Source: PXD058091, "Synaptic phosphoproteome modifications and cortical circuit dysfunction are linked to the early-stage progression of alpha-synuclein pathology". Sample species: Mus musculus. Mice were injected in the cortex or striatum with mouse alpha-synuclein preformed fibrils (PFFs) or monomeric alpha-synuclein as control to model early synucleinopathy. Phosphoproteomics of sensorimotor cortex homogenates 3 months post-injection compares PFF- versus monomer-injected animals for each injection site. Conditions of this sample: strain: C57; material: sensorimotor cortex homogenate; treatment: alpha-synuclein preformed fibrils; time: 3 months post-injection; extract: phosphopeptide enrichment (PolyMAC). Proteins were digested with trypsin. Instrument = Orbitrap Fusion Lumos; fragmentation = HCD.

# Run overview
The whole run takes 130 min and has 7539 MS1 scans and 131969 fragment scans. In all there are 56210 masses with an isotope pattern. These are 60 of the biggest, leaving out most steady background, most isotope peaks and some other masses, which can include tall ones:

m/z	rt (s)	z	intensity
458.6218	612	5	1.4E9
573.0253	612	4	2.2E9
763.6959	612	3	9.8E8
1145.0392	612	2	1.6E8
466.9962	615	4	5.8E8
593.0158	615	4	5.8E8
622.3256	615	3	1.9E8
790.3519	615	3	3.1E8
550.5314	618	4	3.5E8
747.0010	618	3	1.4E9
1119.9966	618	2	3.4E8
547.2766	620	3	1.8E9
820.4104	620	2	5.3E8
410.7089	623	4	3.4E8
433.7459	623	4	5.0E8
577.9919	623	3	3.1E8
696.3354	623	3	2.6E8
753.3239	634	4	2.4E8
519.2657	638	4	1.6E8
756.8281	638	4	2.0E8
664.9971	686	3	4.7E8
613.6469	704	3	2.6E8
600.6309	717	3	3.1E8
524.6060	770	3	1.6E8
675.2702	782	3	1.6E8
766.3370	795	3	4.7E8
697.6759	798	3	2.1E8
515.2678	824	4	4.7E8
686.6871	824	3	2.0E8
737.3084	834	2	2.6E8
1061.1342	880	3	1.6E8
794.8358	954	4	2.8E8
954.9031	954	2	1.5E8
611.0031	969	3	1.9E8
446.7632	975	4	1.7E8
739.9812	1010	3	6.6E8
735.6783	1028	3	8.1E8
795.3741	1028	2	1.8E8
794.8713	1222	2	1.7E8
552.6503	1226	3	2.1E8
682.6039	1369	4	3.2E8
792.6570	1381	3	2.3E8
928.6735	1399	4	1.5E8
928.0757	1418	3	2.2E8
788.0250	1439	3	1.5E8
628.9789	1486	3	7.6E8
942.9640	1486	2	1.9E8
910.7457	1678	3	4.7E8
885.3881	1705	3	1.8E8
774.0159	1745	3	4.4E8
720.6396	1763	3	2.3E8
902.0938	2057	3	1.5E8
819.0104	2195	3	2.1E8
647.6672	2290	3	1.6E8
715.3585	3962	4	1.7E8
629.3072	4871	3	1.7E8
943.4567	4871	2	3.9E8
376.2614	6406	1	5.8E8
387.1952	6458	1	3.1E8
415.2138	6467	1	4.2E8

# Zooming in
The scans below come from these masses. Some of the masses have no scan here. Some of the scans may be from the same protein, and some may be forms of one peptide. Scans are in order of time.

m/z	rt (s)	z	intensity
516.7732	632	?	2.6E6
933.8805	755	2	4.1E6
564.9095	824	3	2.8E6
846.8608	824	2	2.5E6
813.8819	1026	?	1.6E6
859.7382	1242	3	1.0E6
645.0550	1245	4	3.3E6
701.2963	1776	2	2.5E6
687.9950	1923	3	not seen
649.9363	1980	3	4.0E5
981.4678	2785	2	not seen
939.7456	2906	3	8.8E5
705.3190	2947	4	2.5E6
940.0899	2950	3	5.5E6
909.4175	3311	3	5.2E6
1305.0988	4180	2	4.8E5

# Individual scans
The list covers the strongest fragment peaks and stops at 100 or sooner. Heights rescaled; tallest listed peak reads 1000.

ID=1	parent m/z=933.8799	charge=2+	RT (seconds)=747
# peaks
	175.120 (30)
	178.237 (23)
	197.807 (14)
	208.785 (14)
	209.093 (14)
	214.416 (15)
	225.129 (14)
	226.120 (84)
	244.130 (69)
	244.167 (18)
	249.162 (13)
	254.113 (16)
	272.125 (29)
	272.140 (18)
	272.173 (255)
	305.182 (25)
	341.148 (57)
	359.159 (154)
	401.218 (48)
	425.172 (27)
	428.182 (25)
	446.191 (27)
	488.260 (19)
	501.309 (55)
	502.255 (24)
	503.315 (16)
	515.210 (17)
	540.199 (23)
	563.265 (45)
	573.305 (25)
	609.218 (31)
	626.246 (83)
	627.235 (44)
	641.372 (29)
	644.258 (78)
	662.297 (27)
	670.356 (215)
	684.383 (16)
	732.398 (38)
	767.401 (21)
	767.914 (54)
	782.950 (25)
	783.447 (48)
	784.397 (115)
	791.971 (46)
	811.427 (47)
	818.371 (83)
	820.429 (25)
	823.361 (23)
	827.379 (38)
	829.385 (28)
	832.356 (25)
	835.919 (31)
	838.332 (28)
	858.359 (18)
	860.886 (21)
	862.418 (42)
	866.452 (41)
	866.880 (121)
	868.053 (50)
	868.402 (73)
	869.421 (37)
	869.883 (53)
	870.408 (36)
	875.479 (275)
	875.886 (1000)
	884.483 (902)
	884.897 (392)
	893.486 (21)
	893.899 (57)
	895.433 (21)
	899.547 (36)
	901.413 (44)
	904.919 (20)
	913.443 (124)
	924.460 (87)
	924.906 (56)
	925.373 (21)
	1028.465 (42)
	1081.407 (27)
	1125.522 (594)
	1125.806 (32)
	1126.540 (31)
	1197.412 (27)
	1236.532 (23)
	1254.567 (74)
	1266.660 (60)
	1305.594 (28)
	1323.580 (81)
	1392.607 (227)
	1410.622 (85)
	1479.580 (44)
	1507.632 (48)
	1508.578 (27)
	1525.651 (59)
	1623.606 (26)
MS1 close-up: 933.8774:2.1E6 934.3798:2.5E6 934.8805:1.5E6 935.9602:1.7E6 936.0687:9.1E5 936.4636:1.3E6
Ion assignments: 175.120 y1 +R | 272.173 y2 +P | 401.218 y3 +E | 573.305 y5 +AT | 670.356 y6 +P | 784.397 y7 +N | 913.443 y8 +E | 1028.465 y9 +D | 1125.522 y10 +P | 563.265 y10++ | 1254.567 y11 +E | 244.130 b2 +DK | 359.159 b3 +D | 446.191 b4 +S | 1197.412 b10 | 895.433 y8-H2O | 1323.580 y12-H3PO4 | 662.297 y12-H3PO4++ | 1410.622 y13-H3PO4 | 1525.651 y14-H3PO4 | 827.379 y15-H3PO4++ | 226.120 b2-H2O | 341.148 b3-H2O | 428.182 b4-H2O | 515.210 b5-H3PO4 | 644.258 b6-H3PO4 | 884.897 parent-H3PO4++ | 925.373 parent-NH3++
Best match: DKDSS[+79.9663]EPDENPATEPR
ID confidence: 0.99
Alternatives: n/a
Protein: Hepatic and glial cell adhesion molecule (Hepacam, Q640R3)

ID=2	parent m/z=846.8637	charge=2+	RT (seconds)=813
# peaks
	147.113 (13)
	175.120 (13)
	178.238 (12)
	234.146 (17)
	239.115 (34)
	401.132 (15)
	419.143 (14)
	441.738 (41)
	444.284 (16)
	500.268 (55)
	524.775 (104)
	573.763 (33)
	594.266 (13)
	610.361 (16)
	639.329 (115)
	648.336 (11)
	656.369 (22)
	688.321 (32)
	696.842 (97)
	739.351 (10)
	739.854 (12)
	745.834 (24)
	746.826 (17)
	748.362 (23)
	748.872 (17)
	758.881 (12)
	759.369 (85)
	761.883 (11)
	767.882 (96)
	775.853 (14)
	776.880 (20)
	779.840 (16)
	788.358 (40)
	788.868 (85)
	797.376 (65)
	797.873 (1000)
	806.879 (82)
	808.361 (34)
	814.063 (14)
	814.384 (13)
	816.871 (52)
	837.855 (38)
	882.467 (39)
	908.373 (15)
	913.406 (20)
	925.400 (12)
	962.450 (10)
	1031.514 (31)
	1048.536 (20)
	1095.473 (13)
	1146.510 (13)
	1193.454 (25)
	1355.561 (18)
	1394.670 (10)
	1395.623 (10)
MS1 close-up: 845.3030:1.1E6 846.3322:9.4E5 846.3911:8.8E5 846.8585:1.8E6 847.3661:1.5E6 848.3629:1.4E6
Ion assignments: 175.120 y1 +R | 500.268 y4 +PMP | 656.369 y5 +R | 882.467 y7 +PE | 441.738 y7++ | 1146.510 y9 +PS[+79.9663] | 573.763 y9++ | 688.321 y11++ +TQ | 745.834 y12++ +D | 419.143 b4 | 1193.454 b10 | 1048.536 y9-H3PO4 | 524.775 y9-H3PO4++ | 639.329 y11-H3PO4++ | 696.842 y12-H3PO4++ | 401.132 b4-H2O | 1095.473 b10-H3PO4 | 797.873 parent-H3PO4++ | 837.855 parent-H2O++
Best match: SDDTQPS[+79.9663]PERPMPR
ID confidence: 0.99
Alternatives: n/a
Protein: RIMS-binding protein 2 (Rimbp2, A0A571BDA2)

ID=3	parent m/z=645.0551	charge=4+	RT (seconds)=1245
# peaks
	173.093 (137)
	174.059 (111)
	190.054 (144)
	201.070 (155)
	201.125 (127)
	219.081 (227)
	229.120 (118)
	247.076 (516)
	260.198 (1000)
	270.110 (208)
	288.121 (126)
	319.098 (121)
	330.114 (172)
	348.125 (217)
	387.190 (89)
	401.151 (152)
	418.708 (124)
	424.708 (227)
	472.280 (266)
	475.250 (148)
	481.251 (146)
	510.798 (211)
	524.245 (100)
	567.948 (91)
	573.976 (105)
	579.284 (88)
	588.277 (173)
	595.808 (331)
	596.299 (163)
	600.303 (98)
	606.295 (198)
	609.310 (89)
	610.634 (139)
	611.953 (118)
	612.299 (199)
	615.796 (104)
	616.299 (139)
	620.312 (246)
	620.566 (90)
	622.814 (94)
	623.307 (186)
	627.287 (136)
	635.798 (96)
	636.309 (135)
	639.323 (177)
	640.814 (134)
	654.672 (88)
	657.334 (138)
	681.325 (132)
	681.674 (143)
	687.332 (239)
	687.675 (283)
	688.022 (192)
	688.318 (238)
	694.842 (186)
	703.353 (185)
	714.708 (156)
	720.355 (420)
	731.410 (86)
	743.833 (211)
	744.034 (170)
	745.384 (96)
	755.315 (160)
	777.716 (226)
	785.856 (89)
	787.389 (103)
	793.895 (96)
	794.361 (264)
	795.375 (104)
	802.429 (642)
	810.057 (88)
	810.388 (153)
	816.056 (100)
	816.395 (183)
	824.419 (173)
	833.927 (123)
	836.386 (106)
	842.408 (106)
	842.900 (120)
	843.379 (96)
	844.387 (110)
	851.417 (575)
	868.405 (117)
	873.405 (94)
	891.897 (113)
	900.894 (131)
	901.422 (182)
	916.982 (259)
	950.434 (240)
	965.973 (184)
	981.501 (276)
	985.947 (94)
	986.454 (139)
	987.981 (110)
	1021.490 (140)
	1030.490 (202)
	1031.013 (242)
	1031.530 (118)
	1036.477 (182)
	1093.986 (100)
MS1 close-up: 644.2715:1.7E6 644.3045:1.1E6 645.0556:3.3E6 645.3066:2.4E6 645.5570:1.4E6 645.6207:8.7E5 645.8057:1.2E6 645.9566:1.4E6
Ion assignments: 260.198 y2 +LK | 472.280 y4 +PD | 510.798 y9++ | 851.417 y14++ | 567.948 y14+++ | 610.634 y15+++ +Q | 965.973 y16++ +T | 1030.490 y17++ +E | 687.332 y17+++ | 720.355 y18+++ +V | 744.034 y19+++ +A | 777.716 y20+++ +T | 816.056 y21+++ +D | 612.299 y21++++ | 247.076 b2 +MD | 348.125 b3 +T | 802.429 y14-H3PO4++ | 842.408 y14-H2O++ | 842.900 y14-NH3++ | 916.982 y16-H3PO4++ | 981.501 y17-H3PO4++ | 1021.490 y17-H2O++ | 330.114 b3-H2O | 401.151 b4-H2O | 219.081 a2 | 620.566 parent-H3PO4++++ | 173.093 int TA | 201.125 int VE-CO | 229.120 int VE | 270.110 int DTA-H2O | 288.121 int DTA | 387.190 int DTAV | 816.395 y21+++ isotope
Best match: MDTAVETQPTC[+57.0215]RS[+79.9663]PSHKVPDLK
ID confidence: 0.85
Alternatives: MDTAVETQPTC[+57.0215]RSPS[+79.9663]HKVPDLK 0.05; MDTAVETQPT[+79.9663]C[+57.0215]RSPSHKVPDLK 0.05
These differ only in where the modification sits.
Protein: Neuronal acetylcholine receptor subunit alpha-4 (Chrna4, O70174)

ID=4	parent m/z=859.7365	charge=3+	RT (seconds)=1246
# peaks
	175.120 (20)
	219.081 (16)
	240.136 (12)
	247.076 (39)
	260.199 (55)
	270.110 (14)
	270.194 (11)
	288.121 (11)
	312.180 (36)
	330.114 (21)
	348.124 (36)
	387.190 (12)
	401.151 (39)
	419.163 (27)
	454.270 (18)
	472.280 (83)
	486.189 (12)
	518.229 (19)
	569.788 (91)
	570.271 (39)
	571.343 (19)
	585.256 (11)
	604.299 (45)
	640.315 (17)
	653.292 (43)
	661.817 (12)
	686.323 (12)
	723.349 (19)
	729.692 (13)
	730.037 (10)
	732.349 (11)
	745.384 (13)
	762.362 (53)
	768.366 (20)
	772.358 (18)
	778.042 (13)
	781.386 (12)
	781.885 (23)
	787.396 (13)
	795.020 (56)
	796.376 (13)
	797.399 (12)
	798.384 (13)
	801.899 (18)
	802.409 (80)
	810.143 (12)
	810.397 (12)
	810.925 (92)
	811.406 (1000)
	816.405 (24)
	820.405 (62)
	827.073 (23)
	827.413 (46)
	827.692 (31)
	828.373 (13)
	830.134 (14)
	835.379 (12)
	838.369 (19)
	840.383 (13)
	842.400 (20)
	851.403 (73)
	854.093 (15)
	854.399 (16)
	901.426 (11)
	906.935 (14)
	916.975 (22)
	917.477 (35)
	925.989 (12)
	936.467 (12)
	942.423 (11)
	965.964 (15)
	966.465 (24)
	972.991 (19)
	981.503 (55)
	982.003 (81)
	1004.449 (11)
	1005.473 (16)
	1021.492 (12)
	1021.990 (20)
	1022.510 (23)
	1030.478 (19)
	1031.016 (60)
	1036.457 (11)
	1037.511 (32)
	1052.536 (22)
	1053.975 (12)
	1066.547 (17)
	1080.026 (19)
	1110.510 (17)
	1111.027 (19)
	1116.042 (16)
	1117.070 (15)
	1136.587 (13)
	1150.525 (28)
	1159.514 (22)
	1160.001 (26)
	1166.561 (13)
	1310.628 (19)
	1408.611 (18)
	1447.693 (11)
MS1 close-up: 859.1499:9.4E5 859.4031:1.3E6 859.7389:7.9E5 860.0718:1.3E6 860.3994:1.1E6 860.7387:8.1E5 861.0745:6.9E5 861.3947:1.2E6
The same neutral mass as scan 3, at another charge and at about the same time. The peaks in common include that scan's b2, b3, y2, y4, y14++, y16++ and y17++.
Ion assignments: 260.199 y2 +LK | 472.280 y4 +PD | 571.343 y5 +V | 851.403 y14++ | 965.964 y16++ +TQ | 1030.478 y17++ +E | 1080.026 y18++ +V | 247.076 b2 +MD | 348.124 b3 +T | 419.163 b4 +A | 518.229 b5 +V | 1159.514 b20++ | 454.270 y4-H2O | 842.400 y14-H2O++ | 906.935 y15-NH3++ | 916.975 y16-H3PO4++ | 981.503 y17-H3PO4++ | 1021.492 y17-H2O++ | 1021.990 y17-NH3++ | 1066.547 y19-H3PO4++ | 1117.070 y20-H3PO4++ | 330.114 b3-H2O | 401.151 b4-H2O | 1110.510 b20-H3PO4++ | 219.081 a2 | 827.073 parent-H3PO4+++ | 270.110 int DTA-H2O | 288.121 int DTA | 387.190 int DTAV | 827.413 parent-H3PO4+++ isotope | 917.477 y16-H3PO4++ isotope | 966.465 y16++ isotope | 982.003 y17-H3PO4++ isotope
Best match: MDTAVETQPTC[+57.0215]RS[+79.9663]PSHKVPDLK
ID confidence: 0.60
Alternatives: MDTAVETQPTC[+57.0215]RSPS[+79.9663]HKVPDLK 0.25
These differ only in where the modification sits.
Protein: Neuronal acetylcholine receptor subunit alpha-4 (Chrna4, O70174)

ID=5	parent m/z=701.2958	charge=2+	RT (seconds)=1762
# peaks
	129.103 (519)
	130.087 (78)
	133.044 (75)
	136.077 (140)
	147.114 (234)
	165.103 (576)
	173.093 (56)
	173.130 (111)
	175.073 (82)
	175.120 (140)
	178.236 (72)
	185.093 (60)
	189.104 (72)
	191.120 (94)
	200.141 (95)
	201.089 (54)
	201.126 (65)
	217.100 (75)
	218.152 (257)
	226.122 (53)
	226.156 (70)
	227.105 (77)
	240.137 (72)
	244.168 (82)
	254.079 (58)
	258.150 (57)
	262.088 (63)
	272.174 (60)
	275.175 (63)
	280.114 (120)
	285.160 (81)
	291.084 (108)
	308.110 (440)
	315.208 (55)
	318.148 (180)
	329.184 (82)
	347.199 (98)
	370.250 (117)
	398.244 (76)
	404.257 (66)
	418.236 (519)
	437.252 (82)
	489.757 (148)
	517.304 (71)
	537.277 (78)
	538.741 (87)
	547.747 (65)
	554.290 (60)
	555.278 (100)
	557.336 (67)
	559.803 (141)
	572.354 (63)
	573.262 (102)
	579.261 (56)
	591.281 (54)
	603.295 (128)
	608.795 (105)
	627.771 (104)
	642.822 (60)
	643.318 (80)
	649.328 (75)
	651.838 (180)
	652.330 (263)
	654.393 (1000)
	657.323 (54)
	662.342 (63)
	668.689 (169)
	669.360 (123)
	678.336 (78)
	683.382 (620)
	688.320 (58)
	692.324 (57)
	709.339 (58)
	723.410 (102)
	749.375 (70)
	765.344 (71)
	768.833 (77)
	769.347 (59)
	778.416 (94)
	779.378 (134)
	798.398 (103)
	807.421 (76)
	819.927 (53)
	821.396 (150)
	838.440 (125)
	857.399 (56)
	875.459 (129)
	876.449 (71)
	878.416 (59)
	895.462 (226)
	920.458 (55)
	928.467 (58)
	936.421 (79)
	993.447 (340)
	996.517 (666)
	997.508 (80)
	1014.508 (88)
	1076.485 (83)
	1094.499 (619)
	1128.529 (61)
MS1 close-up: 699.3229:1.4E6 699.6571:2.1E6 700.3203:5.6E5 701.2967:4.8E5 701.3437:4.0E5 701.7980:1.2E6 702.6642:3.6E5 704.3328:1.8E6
Ion assignments: 147.114 y1 +K | 218.152 y2 +A | 347.199 y3 +E | 557.336 y5 +PL | 654.393 y6 +P | 821.396 y7 +S[+79.9663] | 936.421 y8 +D | 993.447 y9 +G | 1094.499 y10 +T | 547.747 y10++ | 627.771 y11++ +C[+57.0215] | 308.110 b2 +FC[+57.0215] | 129.103 y1-H2O | 130.087 y1-NH3 | 200.141 y2-H2O | 201.126 y2-NH3 | 329.184 y3-H2O | 723.410 y7-H3PO4 | 838.440 y8-H3PO4 | 895.462 y9-H3PO4 | 996.517 y10-H3PO4 | 1076.485 y10-H2O | 538.741 y10-H2O++ | 280.114 a2 | 133.044 C(cam) immonium
Best match: FC[+57.0215]TGDS[+79.9663]PPLEAK
ID confidence: 0.99
Alternatives: n/a
Protein: Ankyrin repeat domain-containing protein SOWAHC (Sowahc, Q8C0J6)

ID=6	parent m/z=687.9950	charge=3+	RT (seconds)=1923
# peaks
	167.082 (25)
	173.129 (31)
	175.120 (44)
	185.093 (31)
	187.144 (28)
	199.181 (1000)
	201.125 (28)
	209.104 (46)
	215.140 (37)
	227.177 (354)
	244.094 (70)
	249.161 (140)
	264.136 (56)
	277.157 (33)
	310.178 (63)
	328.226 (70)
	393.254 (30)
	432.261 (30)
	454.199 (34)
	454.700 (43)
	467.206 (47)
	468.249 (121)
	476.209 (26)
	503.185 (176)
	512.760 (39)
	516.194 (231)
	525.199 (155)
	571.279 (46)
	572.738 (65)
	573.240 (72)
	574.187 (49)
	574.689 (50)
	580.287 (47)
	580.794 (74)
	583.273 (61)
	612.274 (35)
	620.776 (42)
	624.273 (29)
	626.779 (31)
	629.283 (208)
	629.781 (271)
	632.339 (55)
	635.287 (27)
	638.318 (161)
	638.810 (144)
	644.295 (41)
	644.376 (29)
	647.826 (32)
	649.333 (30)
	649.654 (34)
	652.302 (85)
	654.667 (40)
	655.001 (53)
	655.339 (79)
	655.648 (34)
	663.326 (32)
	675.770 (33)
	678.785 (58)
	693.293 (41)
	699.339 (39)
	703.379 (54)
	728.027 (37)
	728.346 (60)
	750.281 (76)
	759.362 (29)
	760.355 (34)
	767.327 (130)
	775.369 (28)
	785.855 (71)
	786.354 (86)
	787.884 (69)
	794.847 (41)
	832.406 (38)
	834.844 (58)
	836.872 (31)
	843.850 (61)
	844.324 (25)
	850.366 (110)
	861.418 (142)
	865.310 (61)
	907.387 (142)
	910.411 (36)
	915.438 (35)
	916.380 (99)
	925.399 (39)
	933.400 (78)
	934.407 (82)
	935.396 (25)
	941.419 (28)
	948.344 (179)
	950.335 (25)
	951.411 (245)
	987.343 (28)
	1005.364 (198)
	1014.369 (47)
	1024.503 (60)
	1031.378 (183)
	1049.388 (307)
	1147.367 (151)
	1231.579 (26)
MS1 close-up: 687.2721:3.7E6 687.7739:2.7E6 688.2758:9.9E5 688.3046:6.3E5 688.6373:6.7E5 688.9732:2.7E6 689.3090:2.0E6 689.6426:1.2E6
Ion assignments: 175.120 y1 +R | 432.261 y4 +GSI | 632.339 y6 +AE | 703.379 y7 +A | 832.406 y8 +E | 201.125 b2 +SL | 468.249 b9++ | 173.129 a2 | 655.339 parent-H3PO4+++
Best match: SLSVQHVPSS[+79.9663]QEAAEGSIR
ID confidence: 0.30
Alternatives: SLS[+79.9663]VQHVPSSQEAAEGSIR 0.30; SLSVQHVPS[+79.9663]SQEAAEGSIR 0.25; S[+79.9663]LSVQHVPSSQEAAEGSIR 0.05
These differ only in where the modification sits.
Protein: Neuronal acetylcholine receptor subunit alpha-4 (Chrna4, O70174)

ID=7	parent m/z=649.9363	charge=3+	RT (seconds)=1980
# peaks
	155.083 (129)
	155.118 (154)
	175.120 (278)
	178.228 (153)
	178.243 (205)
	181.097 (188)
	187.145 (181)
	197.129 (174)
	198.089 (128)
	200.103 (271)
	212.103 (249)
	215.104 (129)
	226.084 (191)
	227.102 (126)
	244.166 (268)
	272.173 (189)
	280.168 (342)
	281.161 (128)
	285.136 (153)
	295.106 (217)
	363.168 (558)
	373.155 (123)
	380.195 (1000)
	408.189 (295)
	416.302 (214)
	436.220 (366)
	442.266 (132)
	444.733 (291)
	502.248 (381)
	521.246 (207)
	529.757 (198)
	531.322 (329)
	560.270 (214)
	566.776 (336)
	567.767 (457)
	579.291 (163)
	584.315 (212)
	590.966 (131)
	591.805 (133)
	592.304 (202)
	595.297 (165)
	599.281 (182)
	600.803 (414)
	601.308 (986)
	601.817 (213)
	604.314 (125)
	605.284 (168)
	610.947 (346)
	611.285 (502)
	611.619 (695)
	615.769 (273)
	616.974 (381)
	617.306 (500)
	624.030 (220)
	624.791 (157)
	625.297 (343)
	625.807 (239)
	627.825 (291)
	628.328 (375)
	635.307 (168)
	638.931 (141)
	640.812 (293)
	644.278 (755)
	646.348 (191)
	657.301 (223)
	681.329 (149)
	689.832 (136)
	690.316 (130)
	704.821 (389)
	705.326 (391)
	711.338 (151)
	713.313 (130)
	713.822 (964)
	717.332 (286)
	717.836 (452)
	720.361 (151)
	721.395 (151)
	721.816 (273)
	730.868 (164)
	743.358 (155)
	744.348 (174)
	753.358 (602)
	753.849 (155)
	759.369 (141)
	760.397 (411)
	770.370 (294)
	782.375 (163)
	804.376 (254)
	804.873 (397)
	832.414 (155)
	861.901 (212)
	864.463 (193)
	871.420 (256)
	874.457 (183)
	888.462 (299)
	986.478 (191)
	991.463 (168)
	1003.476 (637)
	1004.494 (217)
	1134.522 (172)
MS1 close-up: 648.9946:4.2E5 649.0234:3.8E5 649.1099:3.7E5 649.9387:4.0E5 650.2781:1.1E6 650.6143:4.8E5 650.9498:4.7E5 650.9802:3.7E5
Ion assignments: 416.302 y3 +RLK | 531.322 y4 +D | 646.348 y5 +D | 760.397 y6 +N | 888.462 y7 +Q | 444.733 y7++ | 1003.476 y8 +D | 502.248 y8++ | 657.301 y10++ +YM[+15.9949] | 721.816 y11++ +E | 226.084 b2 +[-17.0265]-QN | 743.358 y6-NH3 | 871.420 y7-NH3 | 436.220 y7-NH3++ | 986.478 y8-NH3 | 625.297 y10-CH4SO++ | 713.313 y11-NH3++ | 295.106 b3-H3PO4 | 408.189 b4-H3PO4 | 198.089 a2
Best match: [-17.0265]-QNS[+79.9663]LEYM[+15.9949]DQNDDRLK
ID confidence: 0.99
Alternatives: n/a
Protein: Hepatic and glial cell adhesion molecule (Hepacam, Q640R3)

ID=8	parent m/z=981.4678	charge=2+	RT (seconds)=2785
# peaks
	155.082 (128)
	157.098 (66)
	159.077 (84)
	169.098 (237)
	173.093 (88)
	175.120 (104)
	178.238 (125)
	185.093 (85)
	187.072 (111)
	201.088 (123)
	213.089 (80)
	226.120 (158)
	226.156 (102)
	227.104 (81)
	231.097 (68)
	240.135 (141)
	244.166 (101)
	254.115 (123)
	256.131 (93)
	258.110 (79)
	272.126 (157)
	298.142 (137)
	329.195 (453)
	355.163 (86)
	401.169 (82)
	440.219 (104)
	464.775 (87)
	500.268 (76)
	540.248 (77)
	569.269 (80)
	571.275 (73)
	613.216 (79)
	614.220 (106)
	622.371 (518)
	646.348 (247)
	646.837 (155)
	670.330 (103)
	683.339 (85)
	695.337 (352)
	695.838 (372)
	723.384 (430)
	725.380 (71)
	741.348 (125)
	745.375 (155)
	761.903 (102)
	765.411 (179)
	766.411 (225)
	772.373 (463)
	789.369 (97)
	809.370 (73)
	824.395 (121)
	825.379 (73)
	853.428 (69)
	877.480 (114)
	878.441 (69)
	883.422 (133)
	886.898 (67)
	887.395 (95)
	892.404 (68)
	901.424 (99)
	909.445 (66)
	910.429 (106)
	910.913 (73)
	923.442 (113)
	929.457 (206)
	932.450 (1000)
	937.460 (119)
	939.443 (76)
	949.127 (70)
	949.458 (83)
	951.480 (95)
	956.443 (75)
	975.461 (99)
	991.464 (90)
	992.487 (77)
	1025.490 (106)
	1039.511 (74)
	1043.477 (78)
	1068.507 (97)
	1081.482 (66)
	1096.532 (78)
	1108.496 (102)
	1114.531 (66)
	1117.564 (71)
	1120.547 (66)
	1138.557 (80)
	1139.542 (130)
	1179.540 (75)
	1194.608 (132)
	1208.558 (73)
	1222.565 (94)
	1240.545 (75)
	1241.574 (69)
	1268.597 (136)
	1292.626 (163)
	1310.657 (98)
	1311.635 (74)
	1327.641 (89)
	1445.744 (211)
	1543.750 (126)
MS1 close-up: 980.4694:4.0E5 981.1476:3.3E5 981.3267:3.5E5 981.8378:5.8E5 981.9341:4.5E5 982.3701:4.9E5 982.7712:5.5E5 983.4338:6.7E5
Ion assignments: 175.120 y1 +R | 329.195 y3 +PG | 622.371 y6 +PPV | 789.369 y7 +S[+79.9663] | 695.337 y13++ | 1543.750 y15 +PG | 772.373 y15++ | 646.348 y13-H3PO4++ | 723.384 y15-H3PO4++ | 272.126 b3-H2O | 401.169 b4-H2O | 695.838 y13++ isotope
Best match: STTEPGPPGYSVS[+79.9663]PPVPGR
ID confidence: 0.85
Alternatives: n/a
Protein: Hepatic and glial cell adhesion molecule (Hepacam, Q640R3)

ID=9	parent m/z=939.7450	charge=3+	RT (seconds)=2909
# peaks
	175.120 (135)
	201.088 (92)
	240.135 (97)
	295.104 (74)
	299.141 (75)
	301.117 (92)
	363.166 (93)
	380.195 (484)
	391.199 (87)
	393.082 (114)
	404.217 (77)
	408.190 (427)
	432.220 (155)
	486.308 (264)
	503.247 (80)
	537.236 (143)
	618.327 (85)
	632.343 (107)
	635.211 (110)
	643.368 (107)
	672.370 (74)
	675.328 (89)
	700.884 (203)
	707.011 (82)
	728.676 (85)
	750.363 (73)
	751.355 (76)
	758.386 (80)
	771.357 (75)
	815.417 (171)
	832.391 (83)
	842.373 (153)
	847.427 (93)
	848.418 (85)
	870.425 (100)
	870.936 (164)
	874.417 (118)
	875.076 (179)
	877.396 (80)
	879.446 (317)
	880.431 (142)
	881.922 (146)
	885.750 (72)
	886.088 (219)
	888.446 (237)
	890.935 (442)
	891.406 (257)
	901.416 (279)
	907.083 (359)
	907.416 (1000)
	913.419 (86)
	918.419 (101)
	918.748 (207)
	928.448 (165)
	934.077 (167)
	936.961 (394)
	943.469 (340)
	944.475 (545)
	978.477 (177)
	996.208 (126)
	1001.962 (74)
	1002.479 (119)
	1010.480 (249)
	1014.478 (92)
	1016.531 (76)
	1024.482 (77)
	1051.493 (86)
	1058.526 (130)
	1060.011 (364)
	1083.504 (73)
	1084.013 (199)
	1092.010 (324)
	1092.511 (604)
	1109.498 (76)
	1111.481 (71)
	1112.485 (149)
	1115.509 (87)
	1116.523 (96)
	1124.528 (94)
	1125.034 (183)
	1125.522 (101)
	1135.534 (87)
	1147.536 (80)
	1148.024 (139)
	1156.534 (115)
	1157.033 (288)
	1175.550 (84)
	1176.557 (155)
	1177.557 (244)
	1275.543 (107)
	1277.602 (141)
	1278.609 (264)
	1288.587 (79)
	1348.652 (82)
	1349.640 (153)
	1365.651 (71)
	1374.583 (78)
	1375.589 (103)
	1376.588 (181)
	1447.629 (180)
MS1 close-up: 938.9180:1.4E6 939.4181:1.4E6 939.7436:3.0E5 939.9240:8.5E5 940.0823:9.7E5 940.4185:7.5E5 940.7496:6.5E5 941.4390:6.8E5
Against scan 7, this peptide measures about 869.43 Da heavier. Shifted by that mass, divided by the ion's charge: that scan's y7++ to 879.446 (y15++ here), y8++ to 936.961 (y16++ here), y10++ to 1092.010 (y18++ here), y11++ to 1156.534 (y19++ here).
Ion assignments: 175.120 y1 +R | 486.308 y4 +TLP | 672.370 y6 +AD | 888.446 y8 +SE | 643.368 y11++ +RLK | 700.884 y12++ +D | 815.417 y14++ +ND | 879.446 y15++ +Q | 936.961 y16++ +D | 1010.480 y17++ +M[+15.9949] | 1092.010 y18++ +Y | 1156.534 y19++ +E | 393.082 b3 +[-17.0265]-QNS[+79.9663] | 635.211 b5 +LE | 870.936 y15-NH3++ | 928.448 y16-NH3++ | 978.477 y17-CH4SO++ | 1001.962 y17-NH3++ | 1060.011 y18-CH4SO++ | 1083.504 y18-NH3++ | 1124.528 y19-CH4SO++ | 1147.536 y19-H2O++ | 1148.024 y19-NH3++ | 295.104 b3-H3PO4 | 408.190 b4-H3PO4 | 537.236 b5-H3PO4 | 907.083 parent-H3PO4+++ | 907.416 parent-H3PO4+++ isotope | 1092.511 y18++ isotope | 1125.034 y19-CH4SO++ isotope | 1157.033 y19++ isotope
Best match: [-17.0265]-QNS[+79.9663]LEYM[+15.9949]DQNDDRLKSEADTLPR
ID confidence: 0.99
Alternatives: n/a
Protein: Hepatic and glial cell adhesion molecule (Hepacam, Q640R3)

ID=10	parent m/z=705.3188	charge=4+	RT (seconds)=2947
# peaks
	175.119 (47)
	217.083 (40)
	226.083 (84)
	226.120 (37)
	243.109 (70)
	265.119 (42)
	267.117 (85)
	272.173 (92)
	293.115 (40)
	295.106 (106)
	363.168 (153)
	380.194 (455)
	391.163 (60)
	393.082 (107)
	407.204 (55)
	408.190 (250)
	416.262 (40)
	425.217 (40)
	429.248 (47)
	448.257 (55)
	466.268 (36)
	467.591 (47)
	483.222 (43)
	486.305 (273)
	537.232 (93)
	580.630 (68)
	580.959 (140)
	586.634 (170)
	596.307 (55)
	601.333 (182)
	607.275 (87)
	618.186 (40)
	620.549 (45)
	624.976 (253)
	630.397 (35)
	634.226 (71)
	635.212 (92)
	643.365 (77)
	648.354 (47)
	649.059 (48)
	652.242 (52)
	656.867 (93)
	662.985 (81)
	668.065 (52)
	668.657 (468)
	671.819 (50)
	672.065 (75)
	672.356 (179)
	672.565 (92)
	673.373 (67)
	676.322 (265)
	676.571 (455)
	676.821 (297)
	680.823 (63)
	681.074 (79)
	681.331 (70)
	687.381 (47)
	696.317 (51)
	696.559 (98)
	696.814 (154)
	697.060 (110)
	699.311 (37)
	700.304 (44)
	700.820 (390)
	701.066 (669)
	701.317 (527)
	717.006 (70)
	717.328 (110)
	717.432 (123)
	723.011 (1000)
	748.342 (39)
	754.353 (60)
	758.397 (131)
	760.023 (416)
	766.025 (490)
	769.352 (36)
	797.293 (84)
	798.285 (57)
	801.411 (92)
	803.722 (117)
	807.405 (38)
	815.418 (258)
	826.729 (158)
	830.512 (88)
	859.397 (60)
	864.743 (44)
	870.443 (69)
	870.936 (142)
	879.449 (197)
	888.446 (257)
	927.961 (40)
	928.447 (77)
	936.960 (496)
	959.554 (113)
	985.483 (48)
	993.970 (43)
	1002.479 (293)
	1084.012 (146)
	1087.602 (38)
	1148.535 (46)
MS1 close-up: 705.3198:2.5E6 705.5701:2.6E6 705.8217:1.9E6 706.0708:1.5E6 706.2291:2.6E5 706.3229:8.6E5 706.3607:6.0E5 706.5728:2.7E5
Against scan 9, this peptide measures about 1.03 Da heavier. The peaks in common include that scan's y1, y4, y8, y11++, y14++, y15++ and y16++.
Ion assignments: 175.119 y1 +R | 272.173 y2 +P | 486.305 y4 +TL | 601.333 y5 +D | 801.411 y7 +EA | 888.446 y8 +S | 643.365 y11++ +RLK | 429.248 y11+++ | 467.591 y12+++ +D | 758.397 y13++ +D | 815.418 y14++ +N | 879.449 y15++ +Q | 586.634 y15+++ | 936.960 y16++ +D | 624.976 y16+++ | 1002.479 y17++ +M | 668.657 y17+++ | 1084.012 y18++ +Y | 723.011 y18+++ | 1148.535 y19++ +E | 766.025 y19+++ | 803.722 y20+++ +L | 243.109 b2 +QN | 652.242 b5 +S[+79.9663]LE | 870.443 y8-H2O | 870.936 y15-NH3++ | 927.961 y16-H2O++ | 928.447 y16-NH3++ | 993.970 y17-NH3++ | 226.083 b2-NH3 | 393.082 b3-NH3 | 425.217 b4-H3PO4 | 634.226 b5-H2O | 635.212 b5-NH3 | 717.328 b6-H3PO4 | 797.293 b6-H2O | 680.823 parent-H3PO4++++ | 700.820 parent-H2O++++ | 701.066 parent-NH3++++ | 217.083 int SE | 265.119 int EY-CO | 293.115 int EY | 681.074 parent-H3PO4++++ isotope | 681.331 parent-H3PO4++++ 2nd isotope | 701.317 parent-NH3++++ isotope
Best match: QNS[+79.9663]LEYMDQNDDRLKSEADTLPR
ID confidence: 0.99
Alternatives: n/a
Protein: Hepatic and glial cell adhesion molecule (Hepacam, Q640R3)

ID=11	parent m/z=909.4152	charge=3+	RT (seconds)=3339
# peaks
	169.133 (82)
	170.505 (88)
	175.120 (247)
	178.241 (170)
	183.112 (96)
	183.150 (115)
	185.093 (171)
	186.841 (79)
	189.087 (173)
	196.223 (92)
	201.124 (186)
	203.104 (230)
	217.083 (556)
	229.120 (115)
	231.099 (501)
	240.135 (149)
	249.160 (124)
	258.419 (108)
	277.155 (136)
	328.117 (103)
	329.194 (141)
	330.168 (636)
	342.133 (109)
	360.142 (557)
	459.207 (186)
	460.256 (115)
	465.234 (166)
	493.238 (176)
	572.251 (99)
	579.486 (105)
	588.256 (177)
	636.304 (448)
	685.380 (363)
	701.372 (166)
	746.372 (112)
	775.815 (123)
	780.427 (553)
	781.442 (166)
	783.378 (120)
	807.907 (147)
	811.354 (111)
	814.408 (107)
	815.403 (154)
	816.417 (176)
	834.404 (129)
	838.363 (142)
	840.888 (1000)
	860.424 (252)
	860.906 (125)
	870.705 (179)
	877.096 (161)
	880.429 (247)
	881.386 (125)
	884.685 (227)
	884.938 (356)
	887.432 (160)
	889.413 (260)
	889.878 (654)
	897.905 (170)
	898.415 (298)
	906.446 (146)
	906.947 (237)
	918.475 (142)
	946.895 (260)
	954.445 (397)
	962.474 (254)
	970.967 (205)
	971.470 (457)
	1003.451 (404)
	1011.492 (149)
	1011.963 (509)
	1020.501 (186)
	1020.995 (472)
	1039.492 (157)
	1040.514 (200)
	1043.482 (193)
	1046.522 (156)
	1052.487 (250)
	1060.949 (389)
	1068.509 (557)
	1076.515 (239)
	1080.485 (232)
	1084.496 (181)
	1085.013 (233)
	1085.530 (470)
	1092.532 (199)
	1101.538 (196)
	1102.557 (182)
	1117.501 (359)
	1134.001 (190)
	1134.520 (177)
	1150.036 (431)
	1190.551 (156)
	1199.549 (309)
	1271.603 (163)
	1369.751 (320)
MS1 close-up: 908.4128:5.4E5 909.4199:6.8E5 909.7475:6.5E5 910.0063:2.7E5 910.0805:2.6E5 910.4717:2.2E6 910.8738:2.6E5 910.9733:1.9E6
Ion assignments: 175.120 y1 +R | 329.194 y3 +PG | 701.372 y6 +DRT | 1271.603 y11 | 636.304 y11++ | 889.878 y15++ | 946.895 y16++ +N | 1060.949 y18++ +DL | 1117.501 y19++ +L | 217.083 b2 +SE | 330.168 b3 +L | 840.888 y15-H3PO4++ | 897.905 y16-H3PO4++ | 954.445 y17-H3PO4++ | 1011.963 y18-H3PO4++ | 1068.509 y19-H3PO4++ | 1150.036 y20-H3PO4++ | 816.417 b7-H2O | 189.087 a2
Best match: SELYLDLNPDQS[+79.9663]PTEQDDRTPGR
ID confidence: 0.90
Alternatives: n/a
Protein: Formin-1 (Fmn1, Q05860)

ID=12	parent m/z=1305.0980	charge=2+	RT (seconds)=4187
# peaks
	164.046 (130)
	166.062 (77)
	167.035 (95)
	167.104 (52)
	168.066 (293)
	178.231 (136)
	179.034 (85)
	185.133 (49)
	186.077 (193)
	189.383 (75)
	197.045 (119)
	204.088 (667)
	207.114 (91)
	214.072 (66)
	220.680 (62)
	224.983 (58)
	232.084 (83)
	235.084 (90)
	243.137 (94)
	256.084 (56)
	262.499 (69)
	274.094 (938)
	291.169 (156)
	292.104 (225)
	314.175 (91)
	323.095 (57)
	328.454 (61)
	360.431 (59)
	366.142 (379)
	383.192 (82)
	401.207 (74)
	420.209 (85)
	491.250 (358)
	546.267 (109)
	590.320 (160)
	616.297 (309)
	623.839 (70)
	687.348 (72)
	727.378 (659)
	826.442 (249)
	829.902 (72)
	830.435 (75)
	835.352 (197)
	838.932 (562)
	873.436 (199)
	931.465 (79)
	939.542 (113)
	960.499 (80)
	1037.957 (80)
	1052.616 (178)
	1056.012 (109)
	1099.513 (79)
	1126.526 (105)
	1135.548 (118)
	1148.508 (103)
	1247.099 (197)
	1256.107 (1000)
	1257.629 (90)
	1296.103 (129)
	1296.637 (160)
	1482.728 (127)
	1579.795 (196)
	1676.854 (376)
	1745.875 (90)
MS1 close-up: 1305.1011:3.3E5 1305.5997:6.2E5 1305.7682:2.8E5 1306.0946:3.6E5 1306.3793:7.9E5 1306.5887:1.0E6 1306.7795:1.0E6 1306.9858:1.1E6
Ion assignments: 291.169 y3 +GSK | 420.209 y4 +E | 491.250 y5 +A | 590.320 y6 +V | 727.378 y7 +H | 826.442 y8 +V | 939.542 y9 +L | 1052.616 y10 +L | 1482.728 y14 | 1579.795 y15 +P | 1676.854 y16 +P | 838.932 y16++ | 1148.508 y21++ | 243.137 b2 +LE | 314.175 b3 +A | 401.207 b4 +S | 830.435 y16-NH3++ | 1745.875 y17-H3PO4 | 873.436 y17-H3PO4++ | 1056.012 y20-H3PO4++ | 1099.513 y21-H3PO4++ | 383.192 b4-H2O | 546.267 b5-H2O | 835.352 b8-H3PO4 | 1256.107 parent-H3PO4++ | 1296.103 parent-H2O++
Best match: LEASYSDS[+79.9663]PPGEEDLLVHVAEGSK
ID confidence: 0.98
Alternatives: n/a
Protein: Autophagy-related protein 9A (Atg9a, Q68FE2)

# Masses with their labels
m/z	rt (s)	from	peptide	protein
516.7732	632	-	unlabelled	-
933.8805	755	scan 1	DKDSS[+79.9663]EPDENPATEPR	Hepacam
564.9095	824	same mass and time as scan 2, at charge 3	SDDTQPS[+79.9663]PERPMPR	Rimbp2
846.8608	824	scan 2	SDDTQPS[+79.9663]PERPMPR	Rimbp2
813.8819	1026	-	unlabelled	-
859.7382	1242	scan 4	MDTAVETQPTC[+57.0215]RS[+79.9663]PSHKVPDLK (site uncertain)	Chrna4
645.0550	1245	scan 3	MDTAVETQPTC[+57.0215]RS[+79.9663]PSHKVPDLK (site uncertain)	Chrna4
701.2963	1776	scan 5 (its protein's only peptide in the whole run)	FC[+57.0215]TGDS[+79.9663]PPLEAK	Sowahc (rests on one peptide)
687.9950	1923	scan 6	SLSVQHVPSS[+79.9663]QEAAEGSIR (site uncertain)	Chrna4
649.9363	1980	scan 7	[-17.0265]-QNS[+79.9663]LEYM[+15.9949]DQNDDRLK	Hepacam
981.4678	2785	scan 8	STTEPGPPGYSVS[+79.9663]PPVPGR	Hepacam
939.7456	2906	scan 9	[-17.0265]-QNS[+79.9663]LEYM[+15.9949]DQNDDRLKSEADTLPR	Hepacam
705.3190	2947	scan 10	QNS[+79.9663]LEYMDQNDDRLKSEADTLPR	Hepacam
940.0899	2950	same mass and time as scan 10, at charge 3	QNS[+79.9663]LEYMDQNDDRLKSEADTLPR	Hepacam
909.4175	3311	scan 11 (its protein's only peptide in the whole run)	SELYLDLNPDQS[+79.9663]PTEQDDRTPGR	Fmn1 (rests on one peptide)
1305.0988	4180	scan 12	LEASYSDS[+79.9663]PPGEEDLLVHVAEGSK	Atg9a

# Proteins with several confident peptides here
- Scans 1, 7, 8, 9 and 10: 4 peptides of Hepatic and glial cell adhesion molecule (Hepacam, Q640R3). These scans cover residues 278-300 and 317-351 of its 418 residues.
- Scans 3, 4 and 6: 2 peptides of Neuronal acetylcholine receptor subunit alpha-4 (Chrna4, O70174). These scans cover residues 415-436 and 468-486 of its 629 residues.